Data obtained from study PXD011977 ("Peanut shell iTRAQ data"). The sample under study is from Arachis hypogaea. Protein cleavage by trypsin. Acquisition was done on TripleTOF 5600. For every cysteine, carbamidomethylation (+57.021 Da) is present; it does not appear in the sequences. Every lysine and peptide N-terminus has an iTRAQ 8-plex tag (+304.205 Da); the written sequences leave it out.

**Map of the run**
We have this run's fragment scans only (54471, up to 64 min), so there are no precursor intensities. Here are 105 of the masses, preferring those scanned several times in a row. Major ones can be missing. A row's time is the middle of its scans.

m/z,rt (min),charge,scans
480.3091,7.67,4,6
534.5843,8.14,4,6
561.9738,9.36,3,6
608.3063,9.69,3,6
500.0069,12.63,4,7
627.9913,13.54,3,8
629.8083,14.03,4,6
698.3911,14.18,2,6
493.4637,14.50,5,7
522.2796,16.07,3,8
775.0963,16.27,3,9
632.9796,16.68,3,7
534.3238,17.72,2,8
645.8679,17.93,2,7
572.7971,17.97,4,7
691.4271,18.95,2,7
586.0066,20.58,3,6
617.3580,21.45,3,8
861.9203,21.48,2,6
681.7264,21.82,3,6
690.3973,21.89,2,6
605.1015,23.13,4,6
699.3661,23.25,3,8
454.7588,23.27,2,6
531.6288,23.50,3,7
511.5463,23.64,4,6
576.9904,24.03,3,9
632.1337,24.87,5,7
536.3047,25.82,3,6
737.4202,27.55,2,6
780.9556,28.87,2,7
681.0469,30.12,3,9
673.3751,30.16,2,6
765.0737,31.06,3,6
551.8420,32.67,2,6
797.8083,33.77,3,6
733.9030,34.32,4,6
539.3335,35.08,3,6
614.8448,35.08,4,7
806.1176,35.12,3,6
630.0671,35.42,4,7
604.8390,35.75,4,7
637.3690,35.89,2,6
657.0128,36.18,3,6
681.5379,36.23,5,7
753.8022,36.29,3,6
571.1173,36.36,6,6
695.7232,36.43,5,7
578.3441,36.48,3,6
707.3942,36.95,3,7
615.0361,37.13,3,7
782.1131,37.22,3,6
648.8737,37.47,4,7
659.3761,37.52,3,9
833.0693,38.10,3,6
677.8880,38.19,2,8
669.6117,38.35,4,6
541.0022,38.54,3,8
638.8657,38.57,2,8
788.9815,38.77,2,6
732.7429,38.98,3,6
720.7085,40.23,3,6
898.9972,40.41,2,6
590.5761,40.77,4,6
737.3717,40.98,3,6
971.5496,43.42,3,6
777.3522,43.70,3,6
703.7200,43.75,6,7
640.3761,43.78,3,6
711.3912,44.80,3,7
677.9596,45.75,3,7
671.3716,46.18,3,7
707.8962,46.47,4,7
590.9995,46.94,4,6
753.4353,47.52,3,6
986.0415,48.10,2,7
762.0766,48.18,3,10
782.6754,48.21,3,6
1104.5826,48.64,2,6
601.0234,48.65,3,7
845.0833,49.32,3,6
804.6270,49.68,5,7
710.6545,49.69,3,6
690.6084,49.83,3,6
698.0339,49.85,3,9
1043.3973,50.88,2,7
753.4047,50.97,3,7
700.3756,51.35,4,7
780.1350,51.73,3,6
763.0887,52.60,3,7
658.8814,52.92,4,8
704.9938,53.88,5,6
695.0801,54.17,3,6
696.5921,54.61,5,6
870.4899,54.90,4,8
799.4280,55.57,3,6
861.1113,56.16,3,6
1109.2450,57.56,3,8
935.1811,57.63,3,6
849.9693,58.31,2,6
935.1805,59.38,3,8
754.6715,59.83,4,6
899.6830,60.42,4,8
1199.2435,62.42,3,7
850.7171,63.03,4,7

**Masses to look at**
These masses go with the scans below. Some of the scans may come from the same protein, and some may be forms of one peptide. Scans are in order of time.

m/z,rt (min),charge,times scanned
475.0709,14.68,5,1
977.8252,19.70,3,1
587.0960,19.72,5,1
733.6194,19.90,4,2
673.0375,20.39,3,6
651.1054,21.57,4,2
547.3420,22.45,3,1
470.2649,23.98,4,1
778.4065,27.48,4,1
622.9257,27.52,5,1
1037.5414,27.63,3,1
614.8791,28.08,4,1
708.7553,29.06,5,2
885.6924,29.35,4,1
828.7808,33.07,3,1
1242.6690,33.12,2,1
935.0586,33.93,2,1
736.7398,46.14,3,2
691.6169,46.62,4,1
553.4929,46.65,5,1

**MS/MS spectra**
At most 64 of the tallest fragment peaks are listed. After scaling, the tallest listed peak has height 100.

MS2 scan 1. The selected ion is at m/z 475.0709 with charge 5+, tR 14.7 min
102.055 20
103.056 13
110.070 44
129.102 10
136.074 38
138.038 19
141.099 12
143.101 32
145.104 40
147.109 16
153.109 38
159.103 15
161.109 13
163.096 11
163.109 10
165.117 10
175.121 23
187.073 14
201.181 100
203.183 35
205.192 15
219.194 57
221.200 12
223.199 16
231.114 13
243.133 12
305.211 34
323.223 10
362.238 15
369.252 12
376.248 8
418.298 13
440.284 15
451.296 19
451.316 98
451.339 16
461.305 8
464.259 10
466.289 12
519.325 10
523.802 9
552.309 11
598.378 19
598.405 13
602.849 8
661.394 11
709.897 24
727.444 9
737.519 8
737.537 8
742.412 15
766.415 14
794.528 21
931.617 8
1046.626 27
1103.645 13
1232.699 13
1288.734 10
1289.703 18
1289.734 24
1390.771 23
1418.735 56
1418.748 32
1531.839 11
Call: KGHDGEGELLEFK (99%)
Fragment annotation: Imm-E (102.06); Imm-H (110.07); tag ion (305.21); y1 (451.32); y2 (598.38); b1 (737.52); b9++ (766.42); b2 (794.53); b4 (1046.63); b5 (1103.65); b6 (1232.70); b7 (1289.70); b8 (1418.75); b9 (1531.84)

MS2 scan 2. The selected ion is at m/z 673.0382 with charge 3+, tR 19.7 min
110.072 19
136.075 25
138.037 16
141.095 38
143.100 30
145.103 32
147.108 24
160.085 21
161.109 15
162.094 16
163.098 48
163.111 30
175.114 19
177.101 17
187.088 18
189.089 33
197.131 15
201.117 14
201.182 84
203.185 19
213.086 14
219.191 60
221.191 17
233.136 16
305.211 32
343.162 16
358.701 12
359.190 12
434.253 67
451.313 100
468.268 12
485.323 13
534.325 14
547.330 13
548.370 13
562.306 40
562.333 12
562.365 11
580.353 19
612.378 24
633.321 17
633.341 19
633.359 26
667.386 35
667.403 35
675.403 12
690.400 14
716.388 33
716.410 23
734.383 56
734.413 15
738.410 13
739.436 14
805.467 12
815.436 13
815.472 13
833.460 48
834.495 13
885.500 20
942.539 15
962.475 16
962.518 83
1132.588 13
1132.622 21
Call: EQATVEIGFASEK (99%)
Fragment annotation: tag ion (305.21); b1 (434.25); y1 (451.31); a2 (534.33); b2 (562.31); y2 (580.35); b3 (633.36); y3 (667.39); b4-H2O (716.39); b4 (734.41); a5 (805.47); b5-H2O (815.47); b5 (833.46); y5 (885.50); b6 (962.52); b8 (1132.62)

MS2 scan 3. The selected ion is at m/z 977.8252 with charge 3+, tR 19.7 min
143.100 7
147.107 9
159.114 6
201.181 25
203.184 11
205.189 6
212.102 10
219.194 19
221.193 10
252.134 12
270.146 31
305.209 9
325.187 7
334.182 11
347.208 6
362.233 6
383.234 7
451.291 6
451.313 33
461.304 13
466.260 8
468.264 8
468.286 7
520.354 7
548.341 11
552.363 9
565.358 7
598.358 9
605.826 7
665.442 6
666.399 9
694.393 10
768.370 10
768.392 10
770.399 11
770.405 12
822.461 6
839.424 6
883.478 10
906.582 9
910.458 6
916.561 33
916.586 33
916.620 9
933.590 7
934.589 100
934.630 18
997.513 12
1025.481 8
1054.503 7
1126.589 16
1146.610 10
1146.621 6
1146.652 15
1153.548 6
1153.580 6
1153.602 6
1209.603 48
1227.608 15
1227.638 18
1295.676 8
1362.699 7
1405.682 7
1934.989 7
Call: GVHGDLNETYFVGNVDEDSQK (90%)
Fragment annotation: tag ion (305.21); y3-NH3++ (325.19); b1 (362.23); y1 (451.31); b2 (461.30); b3 (598.36); y3 (666.40); b5 (770.41); b6 (883.48); y5 (910.46); b7 (997.51); y6 (1025.48); b8 (1126.59); b9-H2O (1209.60); b9 (1227.64)

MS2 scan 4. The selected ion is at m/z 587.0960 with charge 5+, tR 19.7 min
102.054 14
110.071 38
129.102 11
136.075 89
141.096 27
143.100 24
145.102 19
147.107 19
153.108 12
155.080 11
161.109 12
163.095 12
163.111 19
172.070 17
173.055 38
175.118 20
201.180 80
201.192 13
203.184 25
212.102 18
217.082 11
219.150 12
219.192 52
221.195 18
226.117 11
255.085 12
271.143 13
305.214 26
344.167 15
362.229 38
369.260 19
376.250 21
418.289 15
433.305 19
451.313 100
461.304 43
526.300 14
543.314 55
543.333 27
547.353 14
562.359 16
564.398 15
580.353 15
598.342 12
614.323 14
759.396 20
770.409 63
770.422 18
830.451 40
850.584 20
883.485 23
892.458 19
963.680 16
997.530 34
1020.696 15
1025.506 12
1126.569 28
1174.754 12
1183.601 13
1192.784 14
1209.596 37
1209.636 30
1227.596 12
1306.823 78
The same neutral mass as scan 3, in a different charge state and at about the same time. Recurring here: scan 3's b1, b2, b5, b6, b7, b8 and y1.
Call: GVHGDLNETYFVGNVDEDSQK (90%)
Fragment annotation: Imm-E (102.05); Imm-H (110.07); Imm-Y (136.08); b1 (362.23); a2 (433.31); y1 (451.31); b2 (461.30); y2-NH3 (562.36); b3-H2O (580.35); b9++ (614.32); b5 (770.41); b6 (883.49); y5-H2O (892.46); b7 (997.53); y6 (1025.51); b8 (1126.57); b9-H2O (1209.64); y19-NH3++ (1227.60)
Apparently also in the isolation window: KLIGATNPLASEPGTIR/4 at m/z 587.35, with y1 (175.12); y7 (759.40); b3 (963.68); b4 (1020.70); b6 (1192.78); b7 (1306.82)

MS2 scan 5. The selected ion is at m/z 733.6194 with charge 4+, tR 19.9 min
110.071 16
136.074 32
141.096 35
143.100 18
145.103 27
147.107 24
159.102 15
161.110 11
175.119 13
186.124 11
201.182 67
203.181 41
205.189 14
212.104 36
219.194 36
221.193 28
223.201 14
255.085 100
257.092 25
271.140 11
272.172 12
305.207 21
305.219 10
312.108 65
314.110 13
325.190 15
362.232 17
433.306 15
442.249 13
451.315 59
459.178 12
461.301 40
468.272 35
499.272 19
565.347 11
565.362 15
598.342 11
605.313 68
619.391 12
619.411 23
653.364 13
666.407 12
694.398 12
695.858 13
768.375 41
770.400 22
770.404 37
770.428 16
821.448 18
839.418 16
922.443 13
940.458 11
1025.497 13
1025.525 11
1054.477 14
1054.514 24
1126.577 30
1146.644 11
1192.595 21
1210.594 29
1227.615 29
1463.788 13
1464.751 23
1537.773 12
Same neutral mass as scan 4, at another charge and at about the same time. Recurring here: that scan's b1, b2, b5, b8, y1 and y6.
Call: GVHGDLNETYFVGNVDEDSQK (99%)
Fragment annotation: Imm-H (110.07); Imm-Y (136.07); VGN internal (271.14); y3-NH3++ (325.19); b1 (362.23); a2 (433.31); b6++ (442.25); y1 (451.32); b2 (461.30); b7++ (499.27); b9-H2O++ (605.31); y3 (666.41); b10++ (695.86); b5 (770.40); y6 (1025.50); b8 (1126.58); b9-NH3 (1210.59); b9 (1227.62); b11 (1537.77)

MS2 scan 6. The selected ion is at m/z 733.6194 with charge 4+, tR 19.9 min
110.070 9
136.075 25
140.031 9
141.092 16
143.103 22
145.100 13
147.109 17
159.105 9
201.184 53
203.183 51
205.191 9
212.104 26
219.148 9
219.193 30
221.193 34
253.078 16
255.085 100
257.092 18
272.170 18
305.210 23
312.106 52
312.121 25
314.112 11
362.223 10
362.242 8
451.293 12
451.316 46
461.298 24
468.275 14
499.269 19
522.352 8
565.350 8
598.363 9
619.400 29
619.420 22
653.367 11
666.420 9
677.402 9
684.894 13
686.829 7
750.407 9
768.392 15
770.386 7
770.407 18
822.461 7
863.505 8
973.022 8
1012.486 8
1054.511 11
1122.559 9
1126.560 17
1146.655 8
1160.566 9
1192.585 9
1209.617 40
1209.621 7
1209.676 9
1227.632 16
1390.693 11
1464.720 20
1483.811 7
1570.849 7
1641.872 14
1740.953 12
Same precursor as scan 5 and at about the same time. Recurring here: that scan's b2, b5, b7++, b8, b9, y1 and y3.
Call: GVHGDLNETYFVGNVDEDSQK (90%)
Fragment annotation: Imm-H (110.07); Imm-Y (136.08); tag ion (305.21); y1 (451.32); b2 (461.30); b7++ (499.27); b3 (598.36); y3 (666.42); b5 (770.41); b8 (1126.56); b9-H2O (1209.62); b9 (1227.63); b10 (1390.69)

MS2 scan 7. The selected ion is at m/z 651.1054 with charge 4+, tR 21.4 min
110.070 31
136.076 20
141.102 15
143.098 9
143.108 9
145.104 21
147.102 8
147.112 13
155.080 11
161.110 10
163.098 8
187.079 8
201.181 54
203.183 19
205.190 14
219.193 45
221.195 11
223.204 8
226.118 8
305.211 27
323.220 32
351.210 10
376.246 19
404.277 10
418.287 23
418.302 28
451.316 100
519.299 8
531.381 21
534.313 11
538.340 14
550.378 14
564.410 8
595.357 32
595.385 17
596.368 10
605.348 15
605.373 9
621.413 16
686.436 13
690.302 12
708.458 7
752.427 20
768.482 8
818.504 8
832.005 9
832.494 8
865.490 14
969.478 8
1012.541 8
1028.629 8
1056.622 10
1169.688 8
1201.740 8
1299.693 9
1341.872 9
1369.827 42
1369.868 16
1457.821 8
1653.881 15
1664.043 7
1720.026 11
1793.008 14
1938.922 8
Call: ILTEGEGYERPN[Deamidated]EGSIVK as its M+1 isotope (55%)
Fragment annotation: Imm-Y (136.08); b1 (418.30); y1 (451.32); b2 (531.38); y2 (550.38); b5 (818.50); b15++ (969.48); y12 (1653.88)

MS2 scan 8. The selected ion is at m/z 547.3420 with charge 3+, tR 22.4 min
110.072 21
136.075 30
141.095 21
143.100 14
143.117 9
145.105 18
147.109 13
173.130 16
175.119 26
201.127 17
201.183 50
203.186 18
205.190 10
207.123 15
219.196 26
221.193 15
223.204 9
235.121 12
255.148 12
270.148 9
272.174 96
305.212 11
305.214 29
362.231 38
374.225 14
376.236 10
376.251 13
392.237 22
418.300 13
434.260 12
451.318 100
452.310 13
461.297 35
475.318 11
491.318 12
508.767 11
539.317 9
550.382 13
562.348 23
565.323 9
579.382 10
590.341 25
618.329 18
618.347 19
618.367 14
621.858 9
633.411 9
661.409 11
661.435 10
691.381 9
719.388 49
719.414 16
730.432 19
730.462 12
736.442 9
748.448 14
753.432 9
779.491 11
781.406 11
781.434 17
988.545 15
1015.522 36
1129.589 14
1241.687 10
Call: SVGLSLSLQK (99%)
Fragment annotation: tag ion (305.21); b1 (392.24); y1 (451.32); b2 (491.32); y2-NH3 (562.35); y2 (579.38); b4 (661.41); b5-H2O (730.43); b5 (748.45); y4 (779.49)

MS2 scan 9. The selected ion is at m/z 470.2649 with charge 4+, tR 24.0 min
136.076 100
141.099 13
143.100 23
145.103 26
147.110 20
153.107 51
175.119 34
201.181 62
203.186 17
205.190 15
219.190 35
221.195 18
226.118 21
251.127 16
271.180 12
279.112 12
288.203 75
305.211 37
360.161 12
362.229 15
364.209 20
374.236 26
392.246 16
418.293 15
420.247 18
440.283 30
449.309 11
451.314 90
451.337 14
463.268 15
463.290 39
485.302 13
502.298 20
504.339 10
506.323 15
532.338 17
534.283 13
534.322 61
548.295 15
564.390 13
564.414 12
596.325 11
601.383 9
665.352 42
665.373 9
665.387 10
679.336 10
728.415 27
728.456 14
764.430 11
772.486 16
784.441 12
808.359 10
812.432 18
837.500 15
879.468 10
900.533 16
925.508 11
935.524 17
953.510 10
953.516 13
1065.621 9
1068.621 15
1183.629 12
Call: SAAMFIPQGGYK (99%)
Fragment annotation: Imm-Y (136.08); tag ion (305.21); b1 (392.25); y1 (451.31); b2 (463.29); a3 (506.32); b3 (534.32); b4 (665.35); y4 (728.42); b5 (812.43); b6 (925.51)

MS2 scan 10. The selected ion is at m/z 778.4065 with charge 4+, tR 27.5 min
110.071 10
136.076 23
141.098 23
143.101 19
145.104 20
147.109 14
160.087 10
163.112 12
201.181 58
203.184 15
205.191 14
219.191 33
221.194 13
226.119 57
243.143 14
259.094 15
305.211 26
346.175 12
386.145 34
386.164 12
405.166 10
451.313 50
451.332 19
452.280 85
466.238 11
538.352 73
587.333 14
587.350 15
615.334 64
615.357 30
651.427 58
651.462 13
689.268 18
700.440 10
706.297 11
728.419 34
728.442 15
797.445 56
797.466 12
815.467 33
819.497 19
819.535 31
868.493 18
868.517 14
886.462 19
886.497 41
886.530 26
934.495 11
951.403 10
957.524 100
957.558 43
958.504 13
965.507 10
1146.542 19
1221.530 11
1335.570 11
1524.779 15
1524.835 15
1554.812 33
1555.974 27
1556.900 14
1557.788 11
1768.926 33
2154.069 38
Call: FYLSAAPQCPFPDHNQNPALSK (99%)
Fragment annotation: Imm-H (110.07); Imm-Y (136.08); PQ internal (226.12); tag ion (305.21); y1 (451.31); b1 (452.28); y2 (538.35); a2 (587.35); b2 (615.33); y3 (651.43); a3 (700.44); b3 (728.42); b4-H2O (797.45); b4 (815.47); y5 (819.54); b5-H2O (868.49); b5 (886.50); b6 (957.52); b17++ (1146.54); y11 (1524.84); y13 (1768.93); y16 (2154.07)

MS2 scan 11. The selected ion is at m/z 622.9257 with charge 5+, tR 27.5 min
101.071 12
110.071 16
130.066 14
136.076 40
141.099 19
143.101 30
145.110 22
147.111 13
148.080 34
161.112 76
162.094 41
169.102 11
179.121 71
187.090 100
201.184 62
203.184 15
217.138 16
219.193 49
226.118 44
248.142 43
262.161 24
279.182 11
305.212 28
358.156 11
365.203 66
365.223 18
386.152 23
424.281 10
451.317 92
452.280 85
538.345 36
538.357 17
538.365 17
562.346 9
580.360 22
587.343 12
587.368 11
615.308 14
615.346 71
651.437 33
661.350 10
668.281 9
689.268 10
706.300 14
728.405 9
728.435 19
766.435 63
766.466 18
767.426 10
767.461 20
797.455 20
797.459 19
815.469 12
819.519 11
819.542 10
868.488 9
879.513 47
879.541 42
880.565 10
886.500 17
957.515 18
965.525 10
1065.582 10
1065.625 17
Same neutral mass as scan 10, at another charge and at about the same time. Shared peaks include that scan's b2, b3, b4, b5, y1, y2, y3 and y5.
Call: FYLSAAPQCPFPDHNQNPALSK (90%)
Fragment annotation: Imm-Q (101.07); Imm-H (110.07); Imm-Y (136.08); tag ion (305.21); PQC internal (386.15); a1 (424.28); y1 (451.32); b1 (452.28); y2 (538.35); a2 (587.34); b2 (615.35); y3 (651.44); b3 (728.44); b4-H2O (797.46); b4 (815.47); y5 (819.52); b5-H2O (868.49); b5 (886.50)

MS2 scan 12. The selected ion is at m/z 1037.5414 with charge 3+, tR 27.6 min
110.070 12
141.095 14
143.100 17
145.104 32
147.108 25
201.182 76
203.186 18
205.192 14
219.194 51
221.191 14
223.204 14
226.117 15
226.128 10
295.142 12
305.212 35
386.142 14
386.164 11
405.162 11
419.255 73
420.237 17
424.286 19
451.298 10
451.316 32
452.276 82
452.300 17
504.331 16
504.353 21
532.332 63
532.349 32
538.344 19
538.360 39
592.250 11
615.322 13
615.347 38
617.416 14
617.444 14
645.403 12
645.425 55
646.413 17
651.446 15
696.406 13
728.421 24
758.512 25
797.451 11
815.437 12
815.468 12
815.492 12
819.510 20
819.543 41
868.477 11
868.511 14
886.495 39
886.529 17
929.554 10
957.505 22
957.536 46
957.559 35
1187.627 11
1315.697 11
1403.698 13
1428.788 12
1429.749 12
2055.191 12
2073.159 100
Same neutral mass as scan 10, at another charge and at about the same time. The peaks in common include that scan's b1, b2, b3, b4, b5, b6, y1 and y2.
Call: FYLSAAPQCPFPDHNQNPALSK (90%)
Fragment annotation: Imm-H (110.07); tag ion (305.21); a1 (424.29); y1 (451.32); b1 (452.28); y2 (538.34); b2 (615.35); y3 (651.45); b3 (728.42); b4-H2O (797.45); b4 (815.47); y5 (819.51); b5-H2O (868.48); b5 (886.50); b6 (957.54)

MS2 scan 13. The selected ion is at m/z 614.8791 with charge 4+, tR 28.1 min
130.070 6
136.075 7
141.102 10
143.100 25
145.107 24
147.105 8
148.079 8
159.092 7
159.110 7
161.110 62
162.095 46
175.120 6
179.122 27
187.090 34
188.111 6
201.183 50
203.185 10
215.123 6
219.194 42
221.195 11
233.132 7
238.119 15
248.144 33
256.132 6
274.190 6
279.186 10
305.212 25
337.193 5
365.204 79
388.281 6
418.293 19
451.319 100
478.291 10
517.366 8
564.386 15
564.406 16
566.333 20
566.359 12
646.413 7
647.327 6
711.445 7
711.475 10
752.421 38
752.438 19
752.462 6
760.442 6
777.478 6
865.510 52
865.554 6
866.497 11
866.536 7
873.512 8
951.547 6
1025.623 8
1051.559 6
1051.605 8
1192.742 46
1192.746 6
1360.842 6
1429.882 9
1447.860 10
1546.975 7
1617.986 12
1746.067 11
Call: LVENKPASVAQFLK (99%)
Fragment annotation: PAS-H2O internal (238.12); PAS internal (256.13); y2-NH3++ (274.19); tag ion (305.21); b1 (418.29); y1 (451.32); b2 (517.37); y2 (564.41); y10+++ (566.36); b3 (646.41); y3 (711.48); b4 (760.44); b11++ (873.51); b5 (1192.75); b7 (1360.84); b8-H2O (1429.88); b8 (1447.86); b10 (1617.99); b11 (1746.07)

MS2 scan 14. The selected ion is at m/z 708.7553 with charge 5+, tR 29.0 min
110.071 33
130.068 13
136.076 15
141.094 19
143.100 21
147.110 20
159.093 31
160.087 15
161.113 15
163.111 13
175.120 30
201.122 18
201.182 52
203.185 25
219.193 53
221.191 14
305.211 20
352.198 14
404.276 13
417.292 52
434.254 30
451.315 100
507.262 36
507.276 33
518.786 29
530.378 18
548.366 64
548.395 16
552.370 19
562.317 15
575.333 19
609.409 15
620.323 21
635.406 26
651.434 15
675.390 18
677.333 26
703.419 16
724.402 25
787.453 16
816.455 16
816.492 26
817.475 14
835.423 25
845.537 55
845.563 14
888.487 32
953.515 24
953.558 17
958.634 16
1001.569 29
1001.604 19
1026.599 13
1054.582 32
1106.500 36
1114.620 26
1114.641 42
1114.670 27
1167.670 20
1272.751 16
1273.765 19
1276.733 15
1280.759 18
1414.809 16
Call: EGEGWENPEAGDEVQVHYTGTLLDGTK (90%)
Fragment annotation: Imm-H (110.07); Imm-Y (136.08); Imm-W (159.09); tag ion (305.21); b1 (434.25); y1 (451.32); y2 (552.37); b3 (620.32); b4 (677.33); y4 (724.40); b7 (1106.50)

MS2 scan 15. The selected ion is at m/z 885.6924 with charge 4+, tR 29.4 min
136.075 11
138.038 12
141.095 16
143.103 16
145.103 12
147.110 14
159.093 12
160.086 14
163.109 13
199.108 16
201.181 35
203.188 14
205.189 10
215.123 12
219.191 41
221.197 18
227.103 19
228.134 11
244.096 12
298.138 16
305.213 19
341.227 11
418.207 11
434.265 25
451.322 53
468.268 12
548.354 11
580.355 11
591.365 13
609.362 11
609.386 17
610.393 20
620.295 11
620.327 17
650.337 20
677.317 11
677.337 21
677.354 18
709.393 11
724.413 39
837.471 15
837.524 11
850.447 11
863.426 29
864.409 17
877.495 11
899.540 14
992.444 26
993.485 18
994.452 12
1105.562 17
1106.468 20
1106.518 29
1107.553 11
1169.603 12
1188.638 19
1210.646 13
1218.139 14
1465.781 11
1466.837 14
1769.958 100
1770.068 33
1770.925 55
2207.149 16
Same neutral mass as scan 14, in a different charge state and at about the same time. Recurring here: that scan's b3, b4, b7, y1 and y4.
Call: EGEGWENPEAGDEVQVHYTGTLLDGTK (90%)
Fragment annotation: Imm-Y (136.08); Imm-W (159.09); PEA internal (298.14); tag ion (305.21); y1 (451.32); y3-H2O (591.37); y3 (609.39); b3 (620.33); b4 (677.34); y4 (724.41); b5 (863.43); b6 (992.44); b7 (1106.52)

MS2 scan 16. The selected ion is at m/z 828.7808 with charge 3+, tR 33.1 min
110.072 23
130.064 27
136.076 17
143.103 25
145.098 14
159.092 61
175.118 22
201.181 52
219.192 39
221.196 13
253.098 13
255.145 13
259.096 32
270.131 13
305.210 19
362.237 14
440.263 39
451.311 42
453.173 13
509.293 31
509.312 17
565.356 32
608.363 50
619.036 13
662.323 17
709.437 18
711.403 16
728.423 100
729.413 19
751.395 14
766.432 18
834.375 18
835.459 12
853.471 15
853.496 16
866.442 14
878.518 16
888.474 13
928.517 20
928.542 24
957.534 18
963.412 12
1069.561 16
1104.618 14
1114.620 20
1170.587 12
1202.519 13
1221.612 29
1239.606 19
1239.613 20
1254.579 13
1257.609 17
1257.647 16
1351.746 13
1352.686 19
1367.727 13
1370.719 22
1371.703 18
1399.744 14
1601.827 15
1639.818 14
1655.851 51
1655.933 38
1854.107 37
Call: GFVTGSTDTSLWTVYNK (99%)
Fragment annotation: Imm-Y (136.08); Imm-W (159.09); tag ion (305.21); b1 (362.24); y1 (451.31); b2 (509.29); y2 (565.36); b3 (608.36); y3-NH3 (711.40); y3 (728.42); b5 (766.43); b6-H2O (835.46); b6 (853.47); y13++ (888.47); y5 (928.54); b8 (1069.56); y6 (1114.62); b9 (1170.59); b10-H2O (1239.61); b10 (1257.61); b11-H2O (1352.69); b11 (1370.72); b13-H2O (1639.82)

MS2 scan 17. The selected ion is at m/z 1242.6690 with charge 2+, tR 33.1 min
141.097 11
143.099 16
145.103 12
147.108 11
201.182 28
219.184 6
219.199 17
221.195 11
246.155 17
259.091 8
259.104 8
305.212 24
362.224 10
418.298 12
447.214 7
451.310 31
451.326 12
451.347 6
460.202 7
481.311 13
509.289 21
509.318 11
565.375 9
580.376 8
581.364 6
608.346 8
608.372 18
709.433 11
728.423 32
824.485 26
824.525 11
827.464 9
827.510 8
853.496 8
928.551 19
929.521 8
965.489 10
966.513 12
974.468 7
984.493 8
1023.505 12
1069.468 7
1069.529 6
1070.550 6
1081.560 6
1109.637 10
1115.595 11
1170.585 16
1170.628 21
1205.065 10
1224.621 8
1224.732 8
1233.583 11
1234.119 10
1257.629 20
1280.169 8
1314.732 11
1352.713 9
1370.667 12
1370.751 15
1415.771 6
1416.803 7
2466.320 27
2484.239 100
Same neutral mass as scan 16, at another charge and at about the same time. The peaks in common include scan 16's b3, b9, b10, y3 and y5.
Call: GFVTGSTDTSLWTVYNK (90%)
Fragment annotation: tag ion (305.21); y1 (451.33); a2 (481.31); a3 (580.38); b3 (608.37); y3 (728.42); y5 (928.55); b8 (1069.53); b9 (1170.59); b10 (1257.63); y8 (1314.73); b11-H2O (1352.71); y9 (1415.77)

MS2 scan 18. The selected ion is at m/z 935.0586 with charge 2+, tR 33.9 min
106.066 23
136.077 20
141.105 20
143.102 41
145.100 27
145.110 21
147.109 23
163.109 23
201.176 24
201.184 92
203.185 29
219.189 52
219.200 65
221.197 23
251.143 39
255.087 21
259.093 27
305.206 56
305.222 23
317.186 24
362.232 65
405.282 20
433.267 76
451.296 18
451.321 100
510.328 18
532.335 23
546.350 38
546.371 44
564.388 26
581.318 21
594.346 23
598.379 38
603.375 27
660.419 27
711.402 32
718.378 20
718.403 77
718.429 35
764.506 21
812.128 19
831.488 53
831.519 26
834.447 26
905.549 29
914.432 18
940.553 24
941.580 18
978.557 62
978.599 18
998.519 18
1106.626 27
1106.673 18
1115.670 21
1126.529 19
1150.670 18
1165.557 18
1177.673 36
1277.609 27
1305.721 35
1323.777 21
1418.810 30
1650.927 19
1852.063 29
Call: GALGDLFQAQLK (99%)
Fragment annotation: b1 (362.23); a2 (405.28); b2 (433.27); y1 (451.32); b3 (546.35); b4 (603.38); b5 (718.40); b6 (831.49); b7 (978.56); b8 (1106.63); b9 (1177.67); b10 (1305.72); y9 (1323.78); b11 (1418.81)

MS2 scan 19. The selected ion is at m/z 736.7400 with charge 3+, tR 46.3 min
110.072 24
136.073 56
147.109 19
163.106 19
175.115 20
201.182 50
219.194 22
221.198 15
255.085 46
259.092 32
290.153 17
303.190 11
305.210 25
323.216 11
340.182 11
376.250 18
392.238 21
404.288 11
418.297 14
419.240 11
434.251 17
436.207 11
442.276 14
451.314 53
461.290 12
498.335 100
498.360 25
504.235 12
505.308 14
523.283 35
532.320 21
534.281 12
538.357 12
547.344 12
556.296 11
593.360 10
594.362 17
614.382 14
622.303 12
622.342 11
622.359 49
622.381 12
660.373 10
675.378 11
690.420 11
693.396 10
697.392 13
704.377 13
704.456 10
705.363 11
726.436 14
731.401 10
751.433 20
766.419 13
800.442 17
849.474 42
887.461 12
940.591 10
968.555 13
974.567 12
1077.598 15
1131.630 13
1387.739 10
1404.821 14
Call: SMVINVEYNQLDPLLR (90%)
Fragment annotation: Imm-Y (136.07); tag ion (305.21); b1 (392.24); y7-NH3++ (419.24); y4 (498.34); b2 (523.28); a3 (594.36); b3 (622.36); b5 (849.47); y8 (968.56); b7 (1077.60); y9 (1131.63)

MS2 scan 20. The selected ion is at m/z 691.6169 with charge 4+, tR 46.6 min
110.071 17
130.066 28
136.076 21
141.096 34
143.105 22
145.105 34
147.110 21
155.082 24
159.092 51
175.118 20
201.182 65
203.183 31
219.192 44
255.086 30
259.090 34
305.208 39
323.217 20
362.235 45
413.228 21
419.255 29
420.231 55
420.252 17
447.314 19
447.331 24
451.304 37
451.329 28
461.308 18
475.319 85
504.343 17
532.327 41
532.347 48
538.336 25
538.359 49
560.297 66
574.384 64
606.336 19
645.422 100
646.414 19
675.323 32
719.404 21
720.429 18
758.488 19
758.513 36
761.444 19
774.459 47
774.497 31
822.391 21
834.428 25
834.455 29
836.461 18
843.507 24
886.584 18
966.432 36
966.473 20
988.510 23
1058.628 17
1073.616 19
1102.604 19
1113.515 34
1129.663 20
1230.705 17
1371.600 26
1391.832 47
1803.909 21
Call: GLVAEWKEEFGSFDFHTR (99%)
Fragment annotation: Imm-H (110.07); Imm-W (159.09); y1 (175.12); b1 (362.24); y3 (413.23); a2 (447.33); b2 (475.32); y4 (560.30); b3 (574.38); b4 (645.42); y5 (675.32); b8++ (761.44); b5 (774.46); y6 (822.39); y8 (966.43); y9 (1113.52); y11 (1371.60); y12 (1803.91)

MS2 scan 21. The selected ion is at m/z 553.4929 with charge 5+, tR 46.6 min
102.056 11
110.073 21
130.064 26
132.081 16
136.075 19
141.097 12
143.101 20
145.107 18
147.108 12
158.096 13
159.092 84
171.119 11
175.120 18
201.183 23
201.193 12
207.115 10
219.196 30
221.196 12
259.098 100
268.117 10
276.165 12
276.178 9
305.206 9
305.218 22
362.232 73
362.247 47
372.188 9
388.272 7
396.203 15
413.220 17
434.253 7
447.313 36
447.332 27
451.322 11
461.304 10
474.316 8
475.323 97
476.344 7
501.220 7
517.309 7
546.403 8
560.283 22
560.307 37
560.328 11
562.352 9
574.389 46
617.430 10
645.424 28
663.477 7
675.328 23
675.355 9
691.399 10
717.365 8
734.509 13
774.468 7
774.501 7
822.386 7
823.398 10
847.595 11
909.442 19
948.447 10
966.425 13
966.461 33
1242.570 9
The same neutral mass as scan 20, in a different charge state and at about the same time. Recurring here: scan 20's b3, b4, b5, y1, y3, y5, y6 and y8.
Call: GLVAEWKEEFGSFDFHTR (99%)
Fragment annotation: Imm-E (102.06); Imm-H (110.07); Imm-W (159.09); y1 (175.12); y3++ (207.12); y2 (276.17); b1 (362.23); y3-NH3 (396.20); y3 (413.22); b2 (475.32); y4 (560.28); KE internal (562.35); b3 (574.39); a4 (617.43); b4 (645.42); y5 (675.33); b5 (774.47); y6 (822.39); y8-H2O (948.45); y8 (966.43); y10 (1242.57)

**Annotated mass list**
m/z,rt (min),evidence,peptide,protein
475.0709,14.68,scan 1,KGHDGEGELLEFK,peptidylprolyl isomerase (A0A445BN90)
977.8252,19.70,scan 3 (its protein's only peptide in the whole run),GVHGDLNETYFVGNVDEDSQK,Methionine aminopeptidase (A0A445E755) (rests on one peptide)
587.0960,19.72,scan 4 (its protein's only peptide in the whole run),GVHGDLNETYFVGNVDEDSQK,Methionine aminopeptidase (A0A445E755) (rests on one peptide)
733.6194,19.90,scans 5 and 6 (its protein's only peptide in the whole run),GVHGDLNETYFVGNVDEDSQK,Methionine aminopeptidase (A0A445E755) (rests on one peptide)
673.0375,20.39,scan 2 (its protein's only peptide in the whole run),EQATVEIGFASEK,Protein RETICULATA-RELATED 3 (A0A444ZL37) (rests on one peptide)
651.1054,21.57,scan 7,ILTEGEGYERPN[Deamidated]EGSIVK as its M+1 isotope (uncertain),"peptidylprolyl isomerase (A0A445BN90), if the peptide is right"
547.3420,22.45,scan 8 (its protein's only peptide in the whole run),SVGLSLSLQK,Homoserine kinase (A0A445EDN7) (rests on one peptide)
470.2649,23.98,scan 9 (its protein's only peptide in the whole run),SAAMFIPQGGYK,Amidase domain-containing protein (A0A445E3H1) (rests on one peptide)
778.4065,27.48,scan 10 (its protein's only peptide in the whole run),FYLSAAPQCPFPDHNQNPALSK,Acidic endochitinase (A0A445EI68) (rests on one peptide)
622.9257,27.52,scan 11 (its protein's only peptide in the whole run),FYLSAAPQCPFPDHNQNPALSK,Acidic endochitinase (A0A445EI68) (rests on one peptide)
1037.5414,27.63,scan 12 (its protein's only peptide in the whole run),FYLSAAPQCPFPDHNQNPALSK,Acidic endochitinase (A0A445EI68) (rests on one peptide)
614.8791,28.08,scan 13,LVENKPASVAQFLK,SEC7 domain-containing protein (A0A444ZAW5)
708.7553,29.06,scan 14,EGEGWENPEAGDEVQVHYTGTLLDGTK,peptidylprolyl isomerase (A0A445BN90)
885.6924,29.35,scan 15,EGEGWENPEAGDEVQVHYTGTLLDGTK,peptidylprolyl isomerase (A0A445BN90)
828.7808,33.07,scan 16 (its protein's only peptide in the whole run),GFVTGSTDTSLWTVYNK,"a variant or close relative of Phosphoribosylaminoimidazole-succinocarboxamide synthase, chloroplastic (A0A445AXK9) (rests on one peptide)"
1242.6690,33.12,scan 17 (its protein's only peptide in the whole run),GFVTGSTDTSLWTVYNK,"a variant or close relative of Phosphoribosylaminoimidazole-succinocarboxamide synthase, chloroplastic (A0A445AXK9) (rests on one peptide)"
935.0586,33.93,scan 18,GALGDLFQAQLK,SEC7 domain-containing protein (A0A444ZAW5)
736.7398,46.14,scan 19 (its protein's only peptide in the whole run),SMVINVEYNQLDPLLR,UTP-monosaccharide-1-phosphate uridylyltransferase (A0A445BST8) (rests on one peptide)
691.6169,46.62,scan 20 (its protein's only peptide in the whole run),GLVAEWKEEFGSFDFHTR,Amine oxidase domain-containing protein (A0A445CHA8) (rests on one peptide)
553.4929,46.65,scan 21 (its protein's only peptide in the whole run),GLVAEWKEEFGSFDFHTR,Amine oxidase domain-containing protein (A0A445CHA8) (rests on one peptide)

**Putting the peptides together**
- Scans 1, 14 and 15: 2 peptides of peptidylprolyl isomerase (Ahy_A09g045817, A0A445BN90). These scans cover residues 54-80 and 317-329 of its 575 residues. Scan 7 may belong here too.
- Scans 13 and 18: 2 peptides of SEC7 domain-containing protein (Ahy_B04g068880, A0A444ZAW5). These scans cover residues 603-616 and 1742-1753 of its 1757 residues.